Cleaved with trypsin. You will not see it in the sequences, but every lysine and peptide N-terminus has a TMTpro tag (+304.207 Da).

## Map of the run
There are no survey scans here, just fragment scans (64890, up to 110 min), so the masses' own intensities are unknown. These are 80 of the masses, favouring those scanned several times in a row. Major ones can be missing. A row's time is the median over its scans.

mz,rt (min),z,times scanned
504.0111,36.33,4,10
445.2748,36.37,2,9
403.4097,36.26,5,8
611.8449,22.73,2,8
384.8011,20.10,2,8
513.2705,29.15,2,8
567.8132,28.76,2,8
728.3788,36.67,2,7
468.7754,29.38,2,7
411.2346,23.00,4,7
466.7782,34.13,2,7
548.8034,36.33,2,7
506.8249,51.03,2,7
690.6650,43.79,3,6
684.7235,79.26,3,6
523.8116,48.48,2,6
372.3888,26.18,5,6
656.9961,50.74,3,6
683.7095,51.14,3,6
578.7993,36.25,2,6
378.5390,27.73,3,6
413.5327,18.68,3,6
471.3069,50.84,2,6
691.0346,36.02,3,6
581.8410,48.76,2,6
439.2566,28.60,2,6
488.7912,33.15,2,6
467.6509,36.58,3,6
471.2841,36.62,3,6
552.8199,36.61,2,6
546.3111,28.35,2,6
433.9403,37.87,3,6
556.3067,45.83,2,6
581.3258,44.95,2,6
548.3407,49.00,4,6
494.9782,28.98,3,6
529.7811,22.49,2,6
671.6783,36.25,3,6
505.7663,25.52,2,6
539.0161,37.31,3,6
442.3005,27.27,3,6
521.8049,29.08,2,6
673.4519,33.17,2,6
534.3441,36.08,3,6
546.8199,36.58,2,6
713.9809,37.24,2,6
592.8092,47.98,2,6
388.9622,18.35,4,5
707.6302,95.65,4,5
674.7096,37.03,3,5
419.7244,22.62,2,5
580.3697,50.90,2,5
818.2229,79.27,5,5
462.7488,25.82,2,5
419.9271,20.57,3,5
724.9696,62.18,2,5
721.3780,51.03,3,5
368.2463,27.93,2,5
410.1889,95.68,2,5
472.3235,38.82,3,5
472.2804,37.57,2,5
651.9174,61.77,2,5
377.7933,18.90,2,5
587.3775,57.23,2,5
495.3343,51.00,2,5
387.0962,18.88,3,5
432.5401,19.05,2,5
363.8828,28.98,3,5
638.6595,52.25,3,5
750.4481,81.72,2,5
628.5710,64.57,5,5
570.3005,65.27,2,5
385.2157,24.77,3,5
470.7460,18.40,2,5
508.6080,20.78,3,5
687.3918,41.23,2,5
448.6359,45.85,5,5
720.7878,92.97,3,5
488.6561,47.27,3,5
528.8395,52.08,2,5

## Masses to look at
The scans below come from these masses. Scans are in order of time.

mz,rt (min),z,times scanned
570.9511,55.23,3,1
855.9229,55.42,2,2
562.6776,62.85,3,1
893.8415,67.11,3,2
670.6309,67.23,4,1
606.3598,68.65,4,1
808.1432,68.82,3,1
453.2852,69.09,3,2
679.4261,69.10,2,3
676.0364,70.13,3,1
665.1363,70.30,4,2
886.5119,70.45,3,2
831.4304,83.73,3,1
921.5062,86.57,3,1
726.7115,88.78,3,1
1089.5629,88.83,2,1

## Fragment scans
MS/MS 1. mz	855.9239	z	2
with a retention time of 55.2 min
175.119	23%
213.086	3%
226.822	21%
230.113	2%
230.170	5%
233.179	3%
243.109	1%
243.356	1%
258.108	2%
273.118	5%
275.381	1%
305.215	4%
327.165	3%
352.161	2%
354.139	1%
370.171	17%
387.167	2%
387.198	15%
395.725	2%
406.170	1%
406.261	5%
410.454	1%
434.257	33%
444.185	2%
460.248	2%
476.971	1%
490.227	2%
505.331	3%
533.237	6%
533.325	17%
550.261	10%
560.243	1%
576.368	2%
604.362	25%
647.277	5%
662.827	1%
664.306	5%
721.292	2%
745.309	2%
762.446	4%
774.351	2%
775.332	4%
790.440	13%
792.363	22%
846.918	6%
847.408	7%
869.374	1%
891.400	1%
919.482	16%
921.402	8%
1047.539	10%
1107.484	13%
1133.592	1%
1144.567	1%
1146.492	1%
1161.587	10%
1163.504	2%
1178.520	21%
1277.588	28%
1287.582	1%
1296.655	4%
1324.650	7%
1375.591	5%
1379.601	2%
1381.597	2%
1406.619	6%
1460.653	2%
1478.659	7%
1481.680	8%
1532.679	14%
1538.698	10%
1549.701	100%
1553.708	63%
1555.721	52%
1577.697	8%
Candidate peptides: {"EVAWEQNYPDR": "confident"}
Ion assignments: 434.26 = b1, 1277.59 = y10, 604.36 = b3, 175.12 = y1, 792.36 = y6, 1178.52 = y9, 533.33 = b2, 370.17 = y3-NH3, 919.48 = b5, 387.20 = y3, 1107.48 = y8, 790.44 = b4, 1161.59 = b7, 1047.54 = b6, 550.26 = y4, 921.40 = y7, 847.41 = precursor-NH3 2+, 1324.65 = b8, 533.24 = y4-NH3, 846.92 = precursor-H2O 2+, 664.31 = y5, 406.26 = a1, 647.28 = y5-NH3, 273.12 = y2-NH3, 775.33 = y6-NH3, 762.45 = a4, 305.22 = tag ion, 1296.66 = a8, 213.09 = internal PD, 505.33 = a2, 774.35 = y6-H2O, 387.17 = internal AWE, 258.11 = internal EQ, 576.37 = a3, 230.11 = internal EQ-CO, 444.19 = internal WEQ, 1144.57 = b7-NH3, 406.17 = internal QNY, 1133.59 = a7, 243.11 = internal QN

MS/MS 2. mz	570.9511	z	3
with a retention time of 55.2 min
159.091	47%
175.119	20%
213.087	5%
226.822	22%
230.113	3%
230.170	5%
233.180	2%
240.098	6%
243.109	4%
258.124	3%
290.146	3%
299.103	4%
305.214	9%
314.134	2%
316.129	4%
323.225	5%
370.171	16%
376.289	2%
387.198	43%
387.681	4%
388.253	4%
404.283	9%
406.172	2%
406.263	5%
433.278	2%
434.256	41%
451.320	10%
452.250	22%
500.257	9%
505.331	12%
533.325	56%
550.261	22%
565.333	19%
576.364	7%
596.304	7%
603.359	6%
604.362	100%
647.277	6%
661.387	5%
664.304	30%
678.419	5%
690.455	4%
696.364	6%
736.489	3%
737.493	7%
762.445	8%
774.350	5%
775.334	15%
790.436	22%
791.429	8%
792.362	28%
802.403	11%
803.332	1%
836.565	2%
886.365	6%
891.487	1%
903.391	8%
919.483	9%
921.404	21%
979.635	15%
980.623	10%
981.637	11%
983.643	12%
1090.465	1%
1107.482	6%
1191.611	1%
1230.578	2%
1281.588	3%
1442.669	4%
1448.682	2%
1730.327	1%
The same neutral mass as scan 1, at another charge and at about the same time. The peaks in common include that scan's b5, y1, y3, y4, y5, y6, y7 and y8.
Candidate peptides: {"EVAWEQNYPDR": "confident"}
Ion assignments: 604.36 = b3, 533.33 = b2, 159.09 = imm(W), 387.20 = y3, 434.26 = b1, 664.30 = y5, 792.36 = y6, 790.44 = b4, 550.26 = y4, 921.40 = y7, 175.12 = y1, 370.17 = y3-NH3, 775.33 = y6-NH3, 505.33 = a2, 919.48 = b5, 305.21 = tag ion, 762.45 = a4, 903.39 = y7-H2O, 576.36 = a3, 647.28 = y5-NH3, 1107.48 = y8, 406.26 = a1, 774.35 = y6-H2O, 213.09 = internal PD, 316.13 = internal WE, 387.68 = y6-H2O 2+, 243.11 = internal QN, 290.15 = y2, 258.12 = internal AW, 406.17 = internal QNY, 891.49 = a5, 1090.47 = y8-NH3

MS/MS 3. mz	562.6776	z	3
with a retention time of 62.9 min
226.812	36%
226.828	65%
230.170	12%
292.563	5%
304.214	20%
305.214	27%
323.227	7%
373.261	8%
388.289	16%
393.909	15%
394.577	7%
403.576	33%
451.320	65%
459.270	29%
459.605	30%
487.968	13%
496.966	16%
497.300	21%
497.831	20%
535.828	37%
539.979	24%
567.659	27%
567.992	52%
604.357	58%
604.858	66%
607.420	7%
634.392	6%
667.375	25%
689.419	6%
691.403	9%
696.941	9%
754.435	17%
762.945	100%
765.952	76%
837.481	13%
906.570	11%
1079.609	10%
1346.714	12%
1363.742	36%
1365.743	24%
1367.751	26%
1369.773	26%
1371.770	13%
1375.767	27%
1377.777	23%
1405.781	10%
Candidate peptides: {"NTFLGLEKR": "tentative"}
Ion assignments: 305.21 = tag ion, 667.38 = b3, 304.21 = y2 2+, 837.48 = b5, 906.57 = y5, 1079.61 = b7, 607.42 = y2, 634.39 = y8 2+

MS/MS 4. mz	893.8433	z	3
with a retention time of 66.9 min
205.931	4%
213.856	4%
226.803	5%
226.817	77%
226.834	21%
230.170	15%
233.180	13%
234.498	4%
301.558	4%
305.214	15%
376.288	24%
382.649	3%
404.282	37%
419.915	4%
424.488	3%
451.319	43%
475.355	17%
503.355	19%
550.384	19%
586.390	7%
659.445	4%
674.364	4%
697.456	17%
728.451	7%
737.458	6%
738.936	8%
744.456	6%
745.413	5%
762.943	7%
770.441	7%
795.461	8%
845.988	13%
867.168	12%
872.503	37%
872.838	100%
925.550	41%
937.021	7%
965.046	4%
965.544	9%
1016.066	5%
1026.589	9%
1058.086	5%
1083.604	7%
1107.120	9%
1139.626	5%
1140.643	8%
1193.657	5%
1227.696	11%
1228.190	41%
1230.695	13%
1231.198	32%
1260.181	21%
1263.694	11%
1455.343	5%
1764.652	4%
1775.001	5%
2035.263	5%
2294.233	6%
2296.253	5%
Candidate peptides: {"VVM(+15.99)TGPSKDNTPMFVK": "fairly confident"}
Ion assignments: 872.84 = precursor-CH4SO 3+ isotope, 451.32 = y1, 925.55 = y5, 872.50 = precursor-CH4SO 3+, 404.28 = b1, 376.29 = a1, 503.36 = b2, 550.38 = y2, 697.46 = y3, 475.36 = a2, 305.21 = tag ion, 1026.59 = y6, 965.54 = y12 2+ isotope, 1140.64 = y7, 770.44 = b9 2+, 586.39 = b3-CH4SO, 744.46 = b5-CH4SO, 1775.00 = y10, 965.05 = y12 2+

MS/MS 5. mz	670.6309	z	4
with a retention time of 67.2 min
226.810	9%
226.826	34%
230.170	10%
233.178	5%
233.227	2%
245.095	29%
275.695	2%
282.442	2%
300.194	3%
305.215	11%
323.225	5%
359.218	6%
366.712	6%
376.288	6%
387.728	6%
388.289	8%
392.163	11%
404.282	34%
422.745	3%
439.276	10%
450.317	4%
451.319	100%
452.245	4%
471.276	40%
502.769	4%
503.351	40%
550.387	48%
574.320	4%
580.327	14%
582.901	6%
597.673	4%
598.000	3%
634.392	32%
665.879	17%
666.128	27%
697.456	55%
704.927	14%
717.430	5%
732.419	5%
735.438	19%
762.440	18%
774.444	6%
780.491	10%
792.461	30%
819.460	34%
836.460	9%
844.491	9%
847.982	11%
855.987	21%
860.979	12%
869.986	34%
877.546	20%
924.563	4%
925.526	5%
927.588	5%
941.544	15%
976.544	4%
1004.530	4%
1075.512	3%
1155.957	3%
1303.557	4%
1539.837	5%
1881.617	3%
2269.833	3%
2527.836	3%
Same neutral mass as scan 4, in a different charge state and at about the same time. A modification may sit on another residue here, which would move the fragments between the two sites. The peaks in common include scan 4's b1, b2, y1, y2 and y3.
Candidate peptides: {"VVMTGPSKDNTPM(+15.99)FVK": "confident"}
Ion assignments: 451.32 = y1, 697.46 = y3, 550.39 = y2, 503.35 = b2, 471.28 = y5 2+, 869.99 = b11 2+, 819.46 = b10 2+, 404.28 = b1, 634.39 = b3, 792.46 = b5, 245.10 = internal PM(+15.99), 666.13 = precursor-H2O 4+, 877.55 = y5-CH4SO, 735.44 = b4, 762.44 = b9 2+, 941.54 = y5, 704.93 = b8 2+, 860.98 = b11-H2O 2+, 305.22 = tag ion, 392.16 = internal PM(+15.99)F, 439.28 = y5-CH4SO 2+, 780.49 = y4-CH4SO, 844.49 = y4, 774.44 = b5-H2O, 376.29 = a1, 732.42 = internal PSKD, 717.43 = b4-H2O, 976.54 = b7, 597.67 = y10 3+, 422.75 = y4 2+, 275.70 = y2 2+

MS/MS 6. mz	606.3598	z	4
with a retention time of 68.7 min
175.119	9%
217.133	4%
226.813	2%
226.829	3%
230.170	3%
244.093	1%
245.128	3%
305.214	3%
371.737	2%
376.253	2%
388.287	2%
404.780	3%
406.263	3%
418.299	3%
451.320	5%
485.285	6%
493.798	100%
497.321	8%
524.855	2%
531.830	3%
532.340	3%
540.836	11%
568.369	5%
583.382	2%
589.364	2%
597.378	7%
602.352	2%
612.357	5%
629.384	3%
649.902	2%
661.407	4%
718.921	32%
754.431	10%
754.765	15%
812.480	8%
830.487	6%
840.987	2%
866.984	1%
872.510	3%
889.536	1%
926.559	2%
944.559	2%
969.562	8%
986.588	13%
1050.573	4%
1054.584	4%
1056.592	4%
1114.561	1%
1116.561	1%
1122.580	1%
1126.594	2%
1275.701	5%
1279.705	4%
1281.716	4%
Candidate peptides: {"AKGQSLQDPFLNALRR": "confident"}
Ion assignments: 493.80 = y8 2+, 718.92 = b8 2+, 986.59 = y8, 540.84 = b5 2+, 175.12 = y1, 497.32 = b4 2+, 969.56 = y8-NH3, 597.38 = b6 2+, 485.29 = y8-NH3 2+, 612.36 = y5-NH3, 661.41 = b7 2+, 217.13 = internal PF-CO, 872.51 = y7-NH3, 629.38 = y5, 245.13 = internal PF, 305.21 = tag ion, 531.83 = b5-H2O 2+, 404.78 = b2 2+, 376.25 = b1, 371.74 = y6 2+, 840.99 = b10 2+, 889.54 = y7, 244.09 = internal QD

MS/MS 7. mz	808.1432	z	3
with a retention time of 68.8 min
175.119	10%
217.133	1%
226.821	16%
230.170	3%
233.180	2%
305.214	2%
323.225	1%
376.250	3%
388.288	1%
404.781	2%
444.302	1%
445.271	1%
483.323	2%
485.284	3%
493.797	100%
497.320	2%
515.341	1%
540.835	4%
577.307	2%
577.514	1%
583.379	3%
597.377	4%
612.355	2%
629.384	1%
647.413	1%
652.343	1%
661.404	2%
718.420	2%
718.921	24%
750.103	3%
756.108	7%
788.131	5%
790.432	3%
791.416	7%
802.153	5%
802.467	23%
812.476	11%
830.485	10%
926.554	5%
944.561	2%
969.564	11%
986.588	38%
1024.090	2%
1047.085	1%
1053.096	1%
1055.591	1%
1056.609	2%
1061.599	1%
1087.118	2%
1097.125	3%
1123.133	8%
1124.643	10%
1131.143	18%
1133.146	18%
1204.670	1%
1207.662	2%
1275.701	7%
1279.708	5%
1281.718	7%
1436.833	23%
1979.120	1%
The same neutral mass as scan 6, at another charge and at about the same time. Shared peaks include scan 6's b5 2+, b6 2+, b7 2+, b8 2+, y1, y5, y8 and y8 2+.
Candidate peptides: {"AKGQSLQDPFLNALRR": "confident"}
Ion assignments: 493.80 = y8 2+, 986.59 = y8, 718.92 = b8 2+, 802.47 = precursor-NH3 3+, 1436.83 = b8, 969.56 = y8-NH3, 175.12 = y1, 540.84 = b5 2+, 597.38 = b6 2+, 485.28 = y8-NH3 2+, 376.25 = b1, 497.32 = b4 2+, 661.40 = b7 2+, 612.36 = y5-NH3, 404.78 = b2 2+, 305.21 = tag ion, 1024.09 = y15 2+, 445.27 = y7 2+, 444.30 = y3, 1979.12 = b13, 629.38 = y5, 515.34 = y4

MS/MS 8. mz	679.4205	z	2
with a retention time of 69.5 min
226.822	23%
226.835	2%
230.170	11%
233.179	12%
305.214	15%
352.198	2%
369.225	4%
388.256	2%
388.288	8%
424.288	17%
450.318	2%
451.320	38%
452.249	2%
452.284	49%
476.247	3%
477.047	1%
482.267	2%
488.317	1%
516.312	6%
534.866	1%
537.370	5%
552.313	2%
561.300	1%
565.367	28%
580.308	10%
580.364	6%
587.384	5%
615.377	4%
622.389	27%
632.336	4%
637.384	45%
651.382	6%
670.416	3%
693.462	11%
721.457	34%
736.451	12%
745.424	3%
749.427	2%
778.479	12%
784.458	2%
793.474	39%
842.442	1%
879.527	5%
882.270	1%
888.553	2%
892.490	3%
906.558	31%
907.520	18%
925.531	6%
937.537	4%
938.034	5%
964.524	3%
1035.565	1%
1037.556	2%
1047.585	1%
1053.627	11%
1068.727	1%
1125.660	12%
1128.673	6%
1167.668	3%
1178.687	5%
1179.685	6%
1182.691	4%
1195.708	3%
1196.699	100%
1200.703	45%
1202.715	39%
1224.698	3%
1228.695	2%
Candidate peptides: {"FLGVGEK": "confident"}
Ion assignments: 452.28 = b1, 637.38 = y3, 793.47 = y5, 451.32 = y1, 721.46 = b4, 906.56 = y6, 565.37 = b2, 622.39 = b3, 907.52 = b6, 424.29 = a1, 305.21 = tag ion, 736.45 = y4, 778.48 = b5, 693.46 = a4, 580.36 = y2, 537.37 = a2, 879.53 = a6, 670.42 = precursor-H2O 2+, 888.55 = y6-H2O

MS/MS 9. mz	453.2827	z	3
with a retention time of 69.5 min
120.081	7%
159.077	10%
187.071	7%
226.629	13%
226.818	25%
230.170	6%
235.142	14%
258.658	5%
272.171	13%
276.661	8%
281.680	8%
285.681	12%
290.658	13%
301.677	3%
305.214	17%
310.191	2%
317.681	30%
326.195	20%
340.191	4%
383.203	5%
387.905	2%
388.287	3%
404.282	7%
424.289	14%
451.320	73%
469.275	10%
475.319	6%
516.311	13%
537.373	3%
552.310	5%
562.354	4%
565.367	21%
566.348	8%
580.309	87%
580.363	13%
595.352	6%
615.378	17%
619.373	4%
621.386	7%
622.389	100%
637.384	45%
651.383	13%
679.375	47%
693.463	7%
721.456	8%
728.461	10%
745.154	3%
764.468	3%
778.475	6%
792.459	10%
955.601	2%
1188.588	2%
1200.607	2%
Same neutral mass as scan 8, in a different charge state and at about the same time. The peaks in common include scan 8's b2, b3, b4, b5, y1, y2 and y3.
Candidate peptides: {"FLGVGEK": "fairly confident"}
Ion assignments: 622.39 = b3, 451.32 = y1, 637.38 = y3, 565.37 = b2, 305.21 = tag ion, 424.29 = a1, 580.36 = y2, 281.68 = y2-H2O 2+, 721.46 = b4, 120.08 = imm(F), 693.46 = a4, 778.48 = b5, 619.37 = y3-H2O, 562.35 = y2-H2O, 537.37 = a2, 310.19 = y3-H2O 2+

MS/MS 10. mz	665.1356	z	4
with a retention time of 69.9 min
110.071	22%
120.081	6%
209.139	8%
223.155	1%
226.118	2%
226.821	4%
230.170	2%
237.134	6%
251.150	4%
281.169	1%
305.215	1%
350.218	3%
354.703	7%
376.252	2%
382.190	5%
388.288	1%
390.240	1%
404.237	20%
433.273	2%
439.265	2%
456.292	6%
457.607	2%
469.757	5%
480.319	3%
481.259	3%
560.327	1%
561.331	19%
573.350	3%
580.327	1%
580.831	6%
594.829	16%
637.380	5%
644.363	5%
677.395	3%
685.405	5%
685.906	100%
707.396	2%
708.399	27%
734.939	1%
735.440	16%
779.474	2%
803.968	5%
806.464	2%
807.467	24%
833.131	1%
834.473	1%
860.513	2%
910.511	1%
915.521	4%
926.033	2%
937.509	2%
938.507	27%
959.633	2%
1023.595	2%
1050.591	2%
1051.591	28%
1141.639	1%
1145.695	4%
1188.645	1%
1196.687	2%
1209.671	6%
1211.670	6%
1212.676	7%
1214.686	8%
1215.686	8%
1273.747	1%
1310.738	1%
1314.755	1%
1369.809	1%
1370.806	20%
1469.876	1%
Candidate peptides: {"AGQFVMLHVPQGEAKPALR": "confident"}
Ion assignments: 685.91 = y10 2+, 1051.59 = b7, 708.40 = b4, 938.51 = b6, 807.47 = b5, 110.07 = imm(H), 1370.81 = y10, 561.33 = b3, 735.44 = y11 2+, 594.83 = b8 2+, 209.14 = internal HV-CO, 120.08 = imm(F), 456.29 = y4, 237.13 = internal HV, 382.19 = internal MLH, 637.38 = y9 2+, 803.97 = y12 2+, 644.36 = b9 2+, 251.15 = internal LH, 915.52 = internal PQGEAK, 1145.70 = y8, 677.40 = y10-NH3 2+, 573.35 = y8 2+, 350.22 = internal LHV, 480.32 = y6 2+, 481.26 = internal VMLH, 457.61 = y10 3+, 860.51 = y13 2+, 376.25 = b1, 926.03 = y14 2+, 779.47 = a5, 1023.60 = a7, 433.27 = b2, 959.63 = y6, 226.12 = internal PQ, 439.27 = y4-NH3, 910.51 = a6, 1141.64 = y18 2+, 223.16 = internal LH-CO, 1273.75 = y9, 1469.88 = y11, 305.22 = tag ion, 1188.65 = b8

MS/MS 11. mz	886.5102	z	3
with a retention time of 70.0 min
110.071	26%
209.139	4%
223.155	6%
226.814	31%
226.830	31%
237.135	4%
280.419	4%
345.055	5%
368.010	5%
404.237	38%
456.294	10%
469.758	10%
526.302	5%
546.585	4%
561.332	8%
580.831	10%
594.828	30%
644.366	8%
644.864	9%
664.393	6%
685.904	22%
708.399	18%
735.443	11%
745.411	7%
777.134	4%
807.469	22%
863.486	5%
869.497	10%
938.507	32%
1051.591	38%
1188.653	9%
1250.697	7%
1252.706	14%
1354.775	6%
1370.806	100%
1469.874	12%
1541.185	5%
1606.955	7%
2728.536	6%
Same neutral mass as scan 10, in a different charge state and at about the same time. Recurring here: scan 10's b8, b8 2+, b9 2+, y4, y10, y10 2+, y11 and y11 2+.
Candidate peptides: {"AGQFVMLHVPQGEAKPALR": "fairly confident"}
Ion assignments: 1370.81 = y10, 1051.59 = b7, 938.51 = b6, 594.83 = b8 2+, 110.07 = imm(H), 685.90 = y10 2+, 807.47 = b5, 708.40 = b4, 1469.87 = y11, 735.44 = y11 2+, 456.29 = y4, 644.86 = b9 2+ isotope, 1188.65 = b8, 561.33 = b3, 644.37 = b9 2+, 237.14 = internal HV, 209.14 = internal HV-CO

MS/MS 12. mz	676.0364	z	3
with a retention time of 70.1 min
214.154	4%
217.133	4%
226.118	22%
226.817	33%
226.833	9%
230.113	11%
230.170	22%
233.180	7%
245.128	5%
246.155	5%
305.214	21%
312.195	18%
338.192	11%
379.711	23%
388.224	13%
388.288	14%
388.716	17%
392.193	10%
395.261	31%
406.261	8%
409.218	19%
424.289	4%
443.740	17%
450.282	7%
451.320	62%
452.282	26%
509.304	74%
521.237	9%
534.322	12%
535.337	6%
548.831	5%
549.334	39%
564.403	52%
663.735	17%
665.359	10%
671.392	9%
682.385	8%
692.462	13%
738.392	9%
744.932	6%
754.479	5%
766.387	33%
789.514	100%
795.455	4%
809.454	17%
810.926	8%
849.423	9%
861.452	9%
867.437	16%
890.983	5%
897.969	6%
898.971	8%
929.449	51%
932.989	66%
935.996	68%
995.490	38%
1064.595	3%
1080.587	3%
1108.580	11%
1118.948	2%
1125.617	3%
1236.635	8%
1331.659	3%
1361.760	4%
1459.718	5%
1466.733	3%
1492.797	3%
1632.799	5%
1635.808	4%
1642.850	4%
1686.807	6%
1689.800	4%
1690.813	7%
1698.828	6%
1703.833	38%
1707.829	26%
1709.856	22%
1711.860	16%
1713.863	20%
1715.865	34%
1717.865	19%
Candidate peptides: {"TQMKPFFEYAR": "fairly confident"}
Ion assignments: 929.45 = y7, 549.33 = b4 2+, 305.21 = tag ion, 409.22 = y3, 809.45 = b8 2+, 534.32 = b2, 392.19 = y3-NH3, 665.36 = b3, 671.39 = b6 2+, 521.24 = y4-NH3, 738.39 = y9-NH3 2+, 810.93 = y10 2+, 406.26 = b1, 744.93 = b7 2+, 890.98 = b9 2+, 246.16 = y2, 1361.76 = y8, 1492.80 = y9

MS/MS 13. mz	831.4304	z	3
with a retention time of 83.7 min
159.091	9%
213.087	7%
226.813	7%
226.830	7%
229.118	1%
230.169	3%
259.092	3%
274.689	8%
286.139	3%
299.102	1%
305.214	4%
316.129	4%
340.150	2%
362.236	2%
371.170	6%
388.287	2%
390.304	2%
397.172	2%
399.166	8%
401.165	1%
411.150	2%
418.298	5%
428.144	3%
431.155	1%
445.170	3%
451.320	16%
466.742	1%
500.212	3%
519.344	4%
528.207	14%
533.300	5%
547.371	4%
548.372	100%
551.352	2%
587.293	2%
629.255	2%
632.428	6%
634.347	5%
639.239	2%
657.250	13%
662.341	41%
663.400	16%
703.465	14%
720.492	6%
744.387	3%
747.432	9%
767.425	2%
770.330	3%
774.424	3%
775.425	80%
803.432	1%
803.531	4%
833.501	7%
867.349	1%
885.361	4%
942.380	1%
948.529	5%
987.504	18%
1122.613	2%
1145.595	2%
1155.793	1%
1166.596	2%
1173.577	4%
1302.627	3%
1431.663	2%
Candidate peptides: {"GGNELPDWEELDGLDPK": "confident"}
Ion assignments: 548.37 = y2, 775.43 = b5, 662.34 = b4, 987.50 = b7, 663.40 = y3, 451.32 = y1, 528.21 = internal PDWE, 657.25 = internal PDWEE, 747.43 = a5, 159.09 = imm(W), 274.69 = y2 2+, 399.17 = internal PDW, 833.50 = y5, 213.09 = internal PD, 634.35 = a4, 948.53 = y6, 533.30 = b3, 316.13 = internal WE, 305.21 = tag ion, 1173.58 = b8, 286.14 = internal LDG, 1302.63 = b9, 770.33 = internal PDWEEL, 744.39 = y10-H2O 2+, 445.17 = internal WEE, 259.09 = internal EE, 362.24 = b1, 1431.66 = b10, 1145.60 = a8, 229.12 = internal LD, 431.16 = internal DWE, 401.17 = internal DGLD

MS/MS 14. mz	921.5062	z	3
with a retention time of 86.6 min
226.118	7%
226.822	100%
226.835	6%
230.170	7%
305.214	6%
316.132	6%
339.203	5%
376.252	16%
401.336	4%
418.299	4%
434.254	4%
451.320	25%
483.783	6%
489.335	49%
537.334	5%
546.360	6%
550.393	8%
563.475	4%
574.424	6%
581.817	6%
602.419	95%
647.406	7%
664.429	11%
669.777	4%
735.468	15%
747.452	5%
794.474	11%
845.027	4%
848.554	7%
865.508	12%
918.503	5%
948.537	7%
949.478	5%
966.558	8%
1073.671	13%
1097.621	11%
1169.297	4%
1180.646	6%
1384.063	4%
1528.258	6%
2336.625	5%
Candidate peptides: {"QLTFATMTFAGDTPQLANVK": "fairly confident"}
Ion assignments: 451.32 = y1, 735.47 = y4, 1073.67 = y7, 865.51 = b5, 794.47 = b4, 664.43 = y3, 966.56 = b6, 550.39 = y2, 647.41 = b3, 848.55 = y5, 948.54 = b6-H2O, 1180.65 = b8-H2O, 546.36 = b2, 305.21 = tag ion, 537.33 = y7 2+, 339.20 = internal PQL

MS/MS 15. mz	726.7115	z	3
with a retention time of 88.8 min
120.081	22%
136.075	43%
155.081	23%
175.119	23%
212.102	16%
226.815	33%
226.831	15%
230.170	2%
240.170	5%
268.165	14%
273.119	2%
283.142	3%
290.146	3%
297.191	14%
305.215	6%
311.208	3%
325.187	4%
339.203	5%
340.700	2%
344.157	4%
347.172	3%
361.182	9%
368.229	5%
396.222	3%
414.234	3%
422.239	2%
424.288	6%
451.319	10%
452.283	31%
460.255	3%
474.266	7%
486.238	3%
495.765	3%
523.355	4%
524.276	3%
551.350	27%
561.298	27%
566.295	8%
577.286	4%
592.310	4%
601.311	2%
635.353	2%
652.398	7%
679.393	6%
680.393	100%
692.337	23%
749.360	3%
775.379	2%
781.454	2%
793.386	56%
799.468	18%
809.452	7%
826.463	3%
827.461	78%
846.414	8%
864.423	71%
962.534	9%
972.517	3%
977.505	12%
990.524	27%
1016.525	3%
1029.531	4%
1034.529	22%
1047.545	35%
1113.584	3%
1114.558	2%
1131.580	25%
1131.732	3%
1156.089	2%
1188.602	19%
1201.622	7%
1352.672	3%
Candidate peptides: {"FVEFYGPGLATMSLADR": "confident"}
Ion assignments: 680.39 = b3, 827.46 = b4, 864.42 = y8, 793.39 = y7, 136.08 = imm(Y), 1047.55 = b6, 452.28 = b1, 551.35 = b2, 990.52 = b5, 561.30 = y5, 1131.58 = y11, 692.34 = y6, 175.12 = y1, 155.08 = internal GP, 1034.53 = y10, 120.08 = imm(F), 1188.60 = y12, 799.47 = a4, 212.10 = internal GPG, 268.17 = internal PGL, 977.51 = y9, 962.53 = a5, 361.18 = y3, 566.30 = y11 2+, 846.41 = y8-H2O, 1201.62 = b8, 809.45 = b4-H2O, 474.27 = y4, 652.40 = a3, 305.22 = tag ion, 424.29 = a1, 339.20 = internal PGLA, 523.36 = a2, 325.19 = internal GPGL, 1029.53 = b6-H2O, 344.16 = y3-NH3, 290.15 = y2, 972.52 = b5-H2O, 1016.53 = y10-H2O, 273.12 = y2-NH3, 775.38 = y7-H2O, 1114.56 = y11-NH3

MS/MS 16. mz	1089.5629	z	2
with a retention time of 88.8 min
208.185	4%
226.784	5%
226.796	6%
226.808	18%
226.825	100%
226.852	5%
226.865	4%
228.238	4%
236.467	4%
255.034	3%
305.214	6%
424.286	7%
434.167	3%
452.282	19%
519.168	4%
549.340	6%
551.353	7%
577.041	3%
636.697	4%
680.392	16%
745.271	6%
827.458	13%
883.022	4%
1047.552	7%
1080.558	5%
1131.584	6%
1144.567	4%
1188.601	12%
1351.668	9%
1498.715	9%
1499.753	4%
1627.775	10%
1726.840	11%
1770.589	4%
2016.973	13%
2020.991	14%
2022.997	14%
The same neutral mass as scan 15, in a different charge state and at about the same time. Recurring here: that scan's b1, b2, b3, b4, b6, y11 and y12.
Candidate peptides: {"FVEFYGPGLATMSLADR": "fairly confident"}
Ion assignments: 452.28 = b1, 680.39 = b3, 827.46 = b4, 1188.60 = y12, 1726.84 = y16, 1627.78 = y15, 1498.72 = y14, 1351.67 = y13, 1047.55 = b6, 424.29 = a1, 551.35 = b2, 1131.58 = y11, 305.21 = tag ion, 1080.56 = precursor-H2O 2+

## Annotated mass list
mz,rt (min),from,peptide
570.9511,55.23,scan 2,EVAWEQNYPDR
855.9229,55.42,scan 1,EVAWEQNYPDR
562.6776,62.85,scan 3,NTFLGLEKR (uncertain)
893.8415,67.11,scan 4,VVM(+15.99)TGPSKDNTPMFVK
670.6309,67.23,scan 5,VVMTGPSKDNTPM(+15.99)FVK
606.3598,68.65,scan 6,AKGQSLQDPFLNALRR
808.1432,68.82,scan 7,AKGQSLQDPFLNALRR
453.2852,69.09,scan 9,FLGVGEK
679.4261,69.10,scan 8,FLGVGEK
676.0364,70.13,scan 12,TQMKPFFEYAR
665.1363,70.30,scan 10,AGQFVMLHVPQGEAKPALR
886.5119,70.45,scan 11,AGQFVMLHVPQGEAKPALR
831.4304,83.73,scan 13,GGNELPDWEELDGLDPK
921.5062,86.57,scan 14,QLTFATMTFAGDTPQLANVK
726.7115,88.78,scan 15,FVEFYGPGLATMSLADR
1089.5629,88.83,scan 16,FVEFYGPGLATMSLADR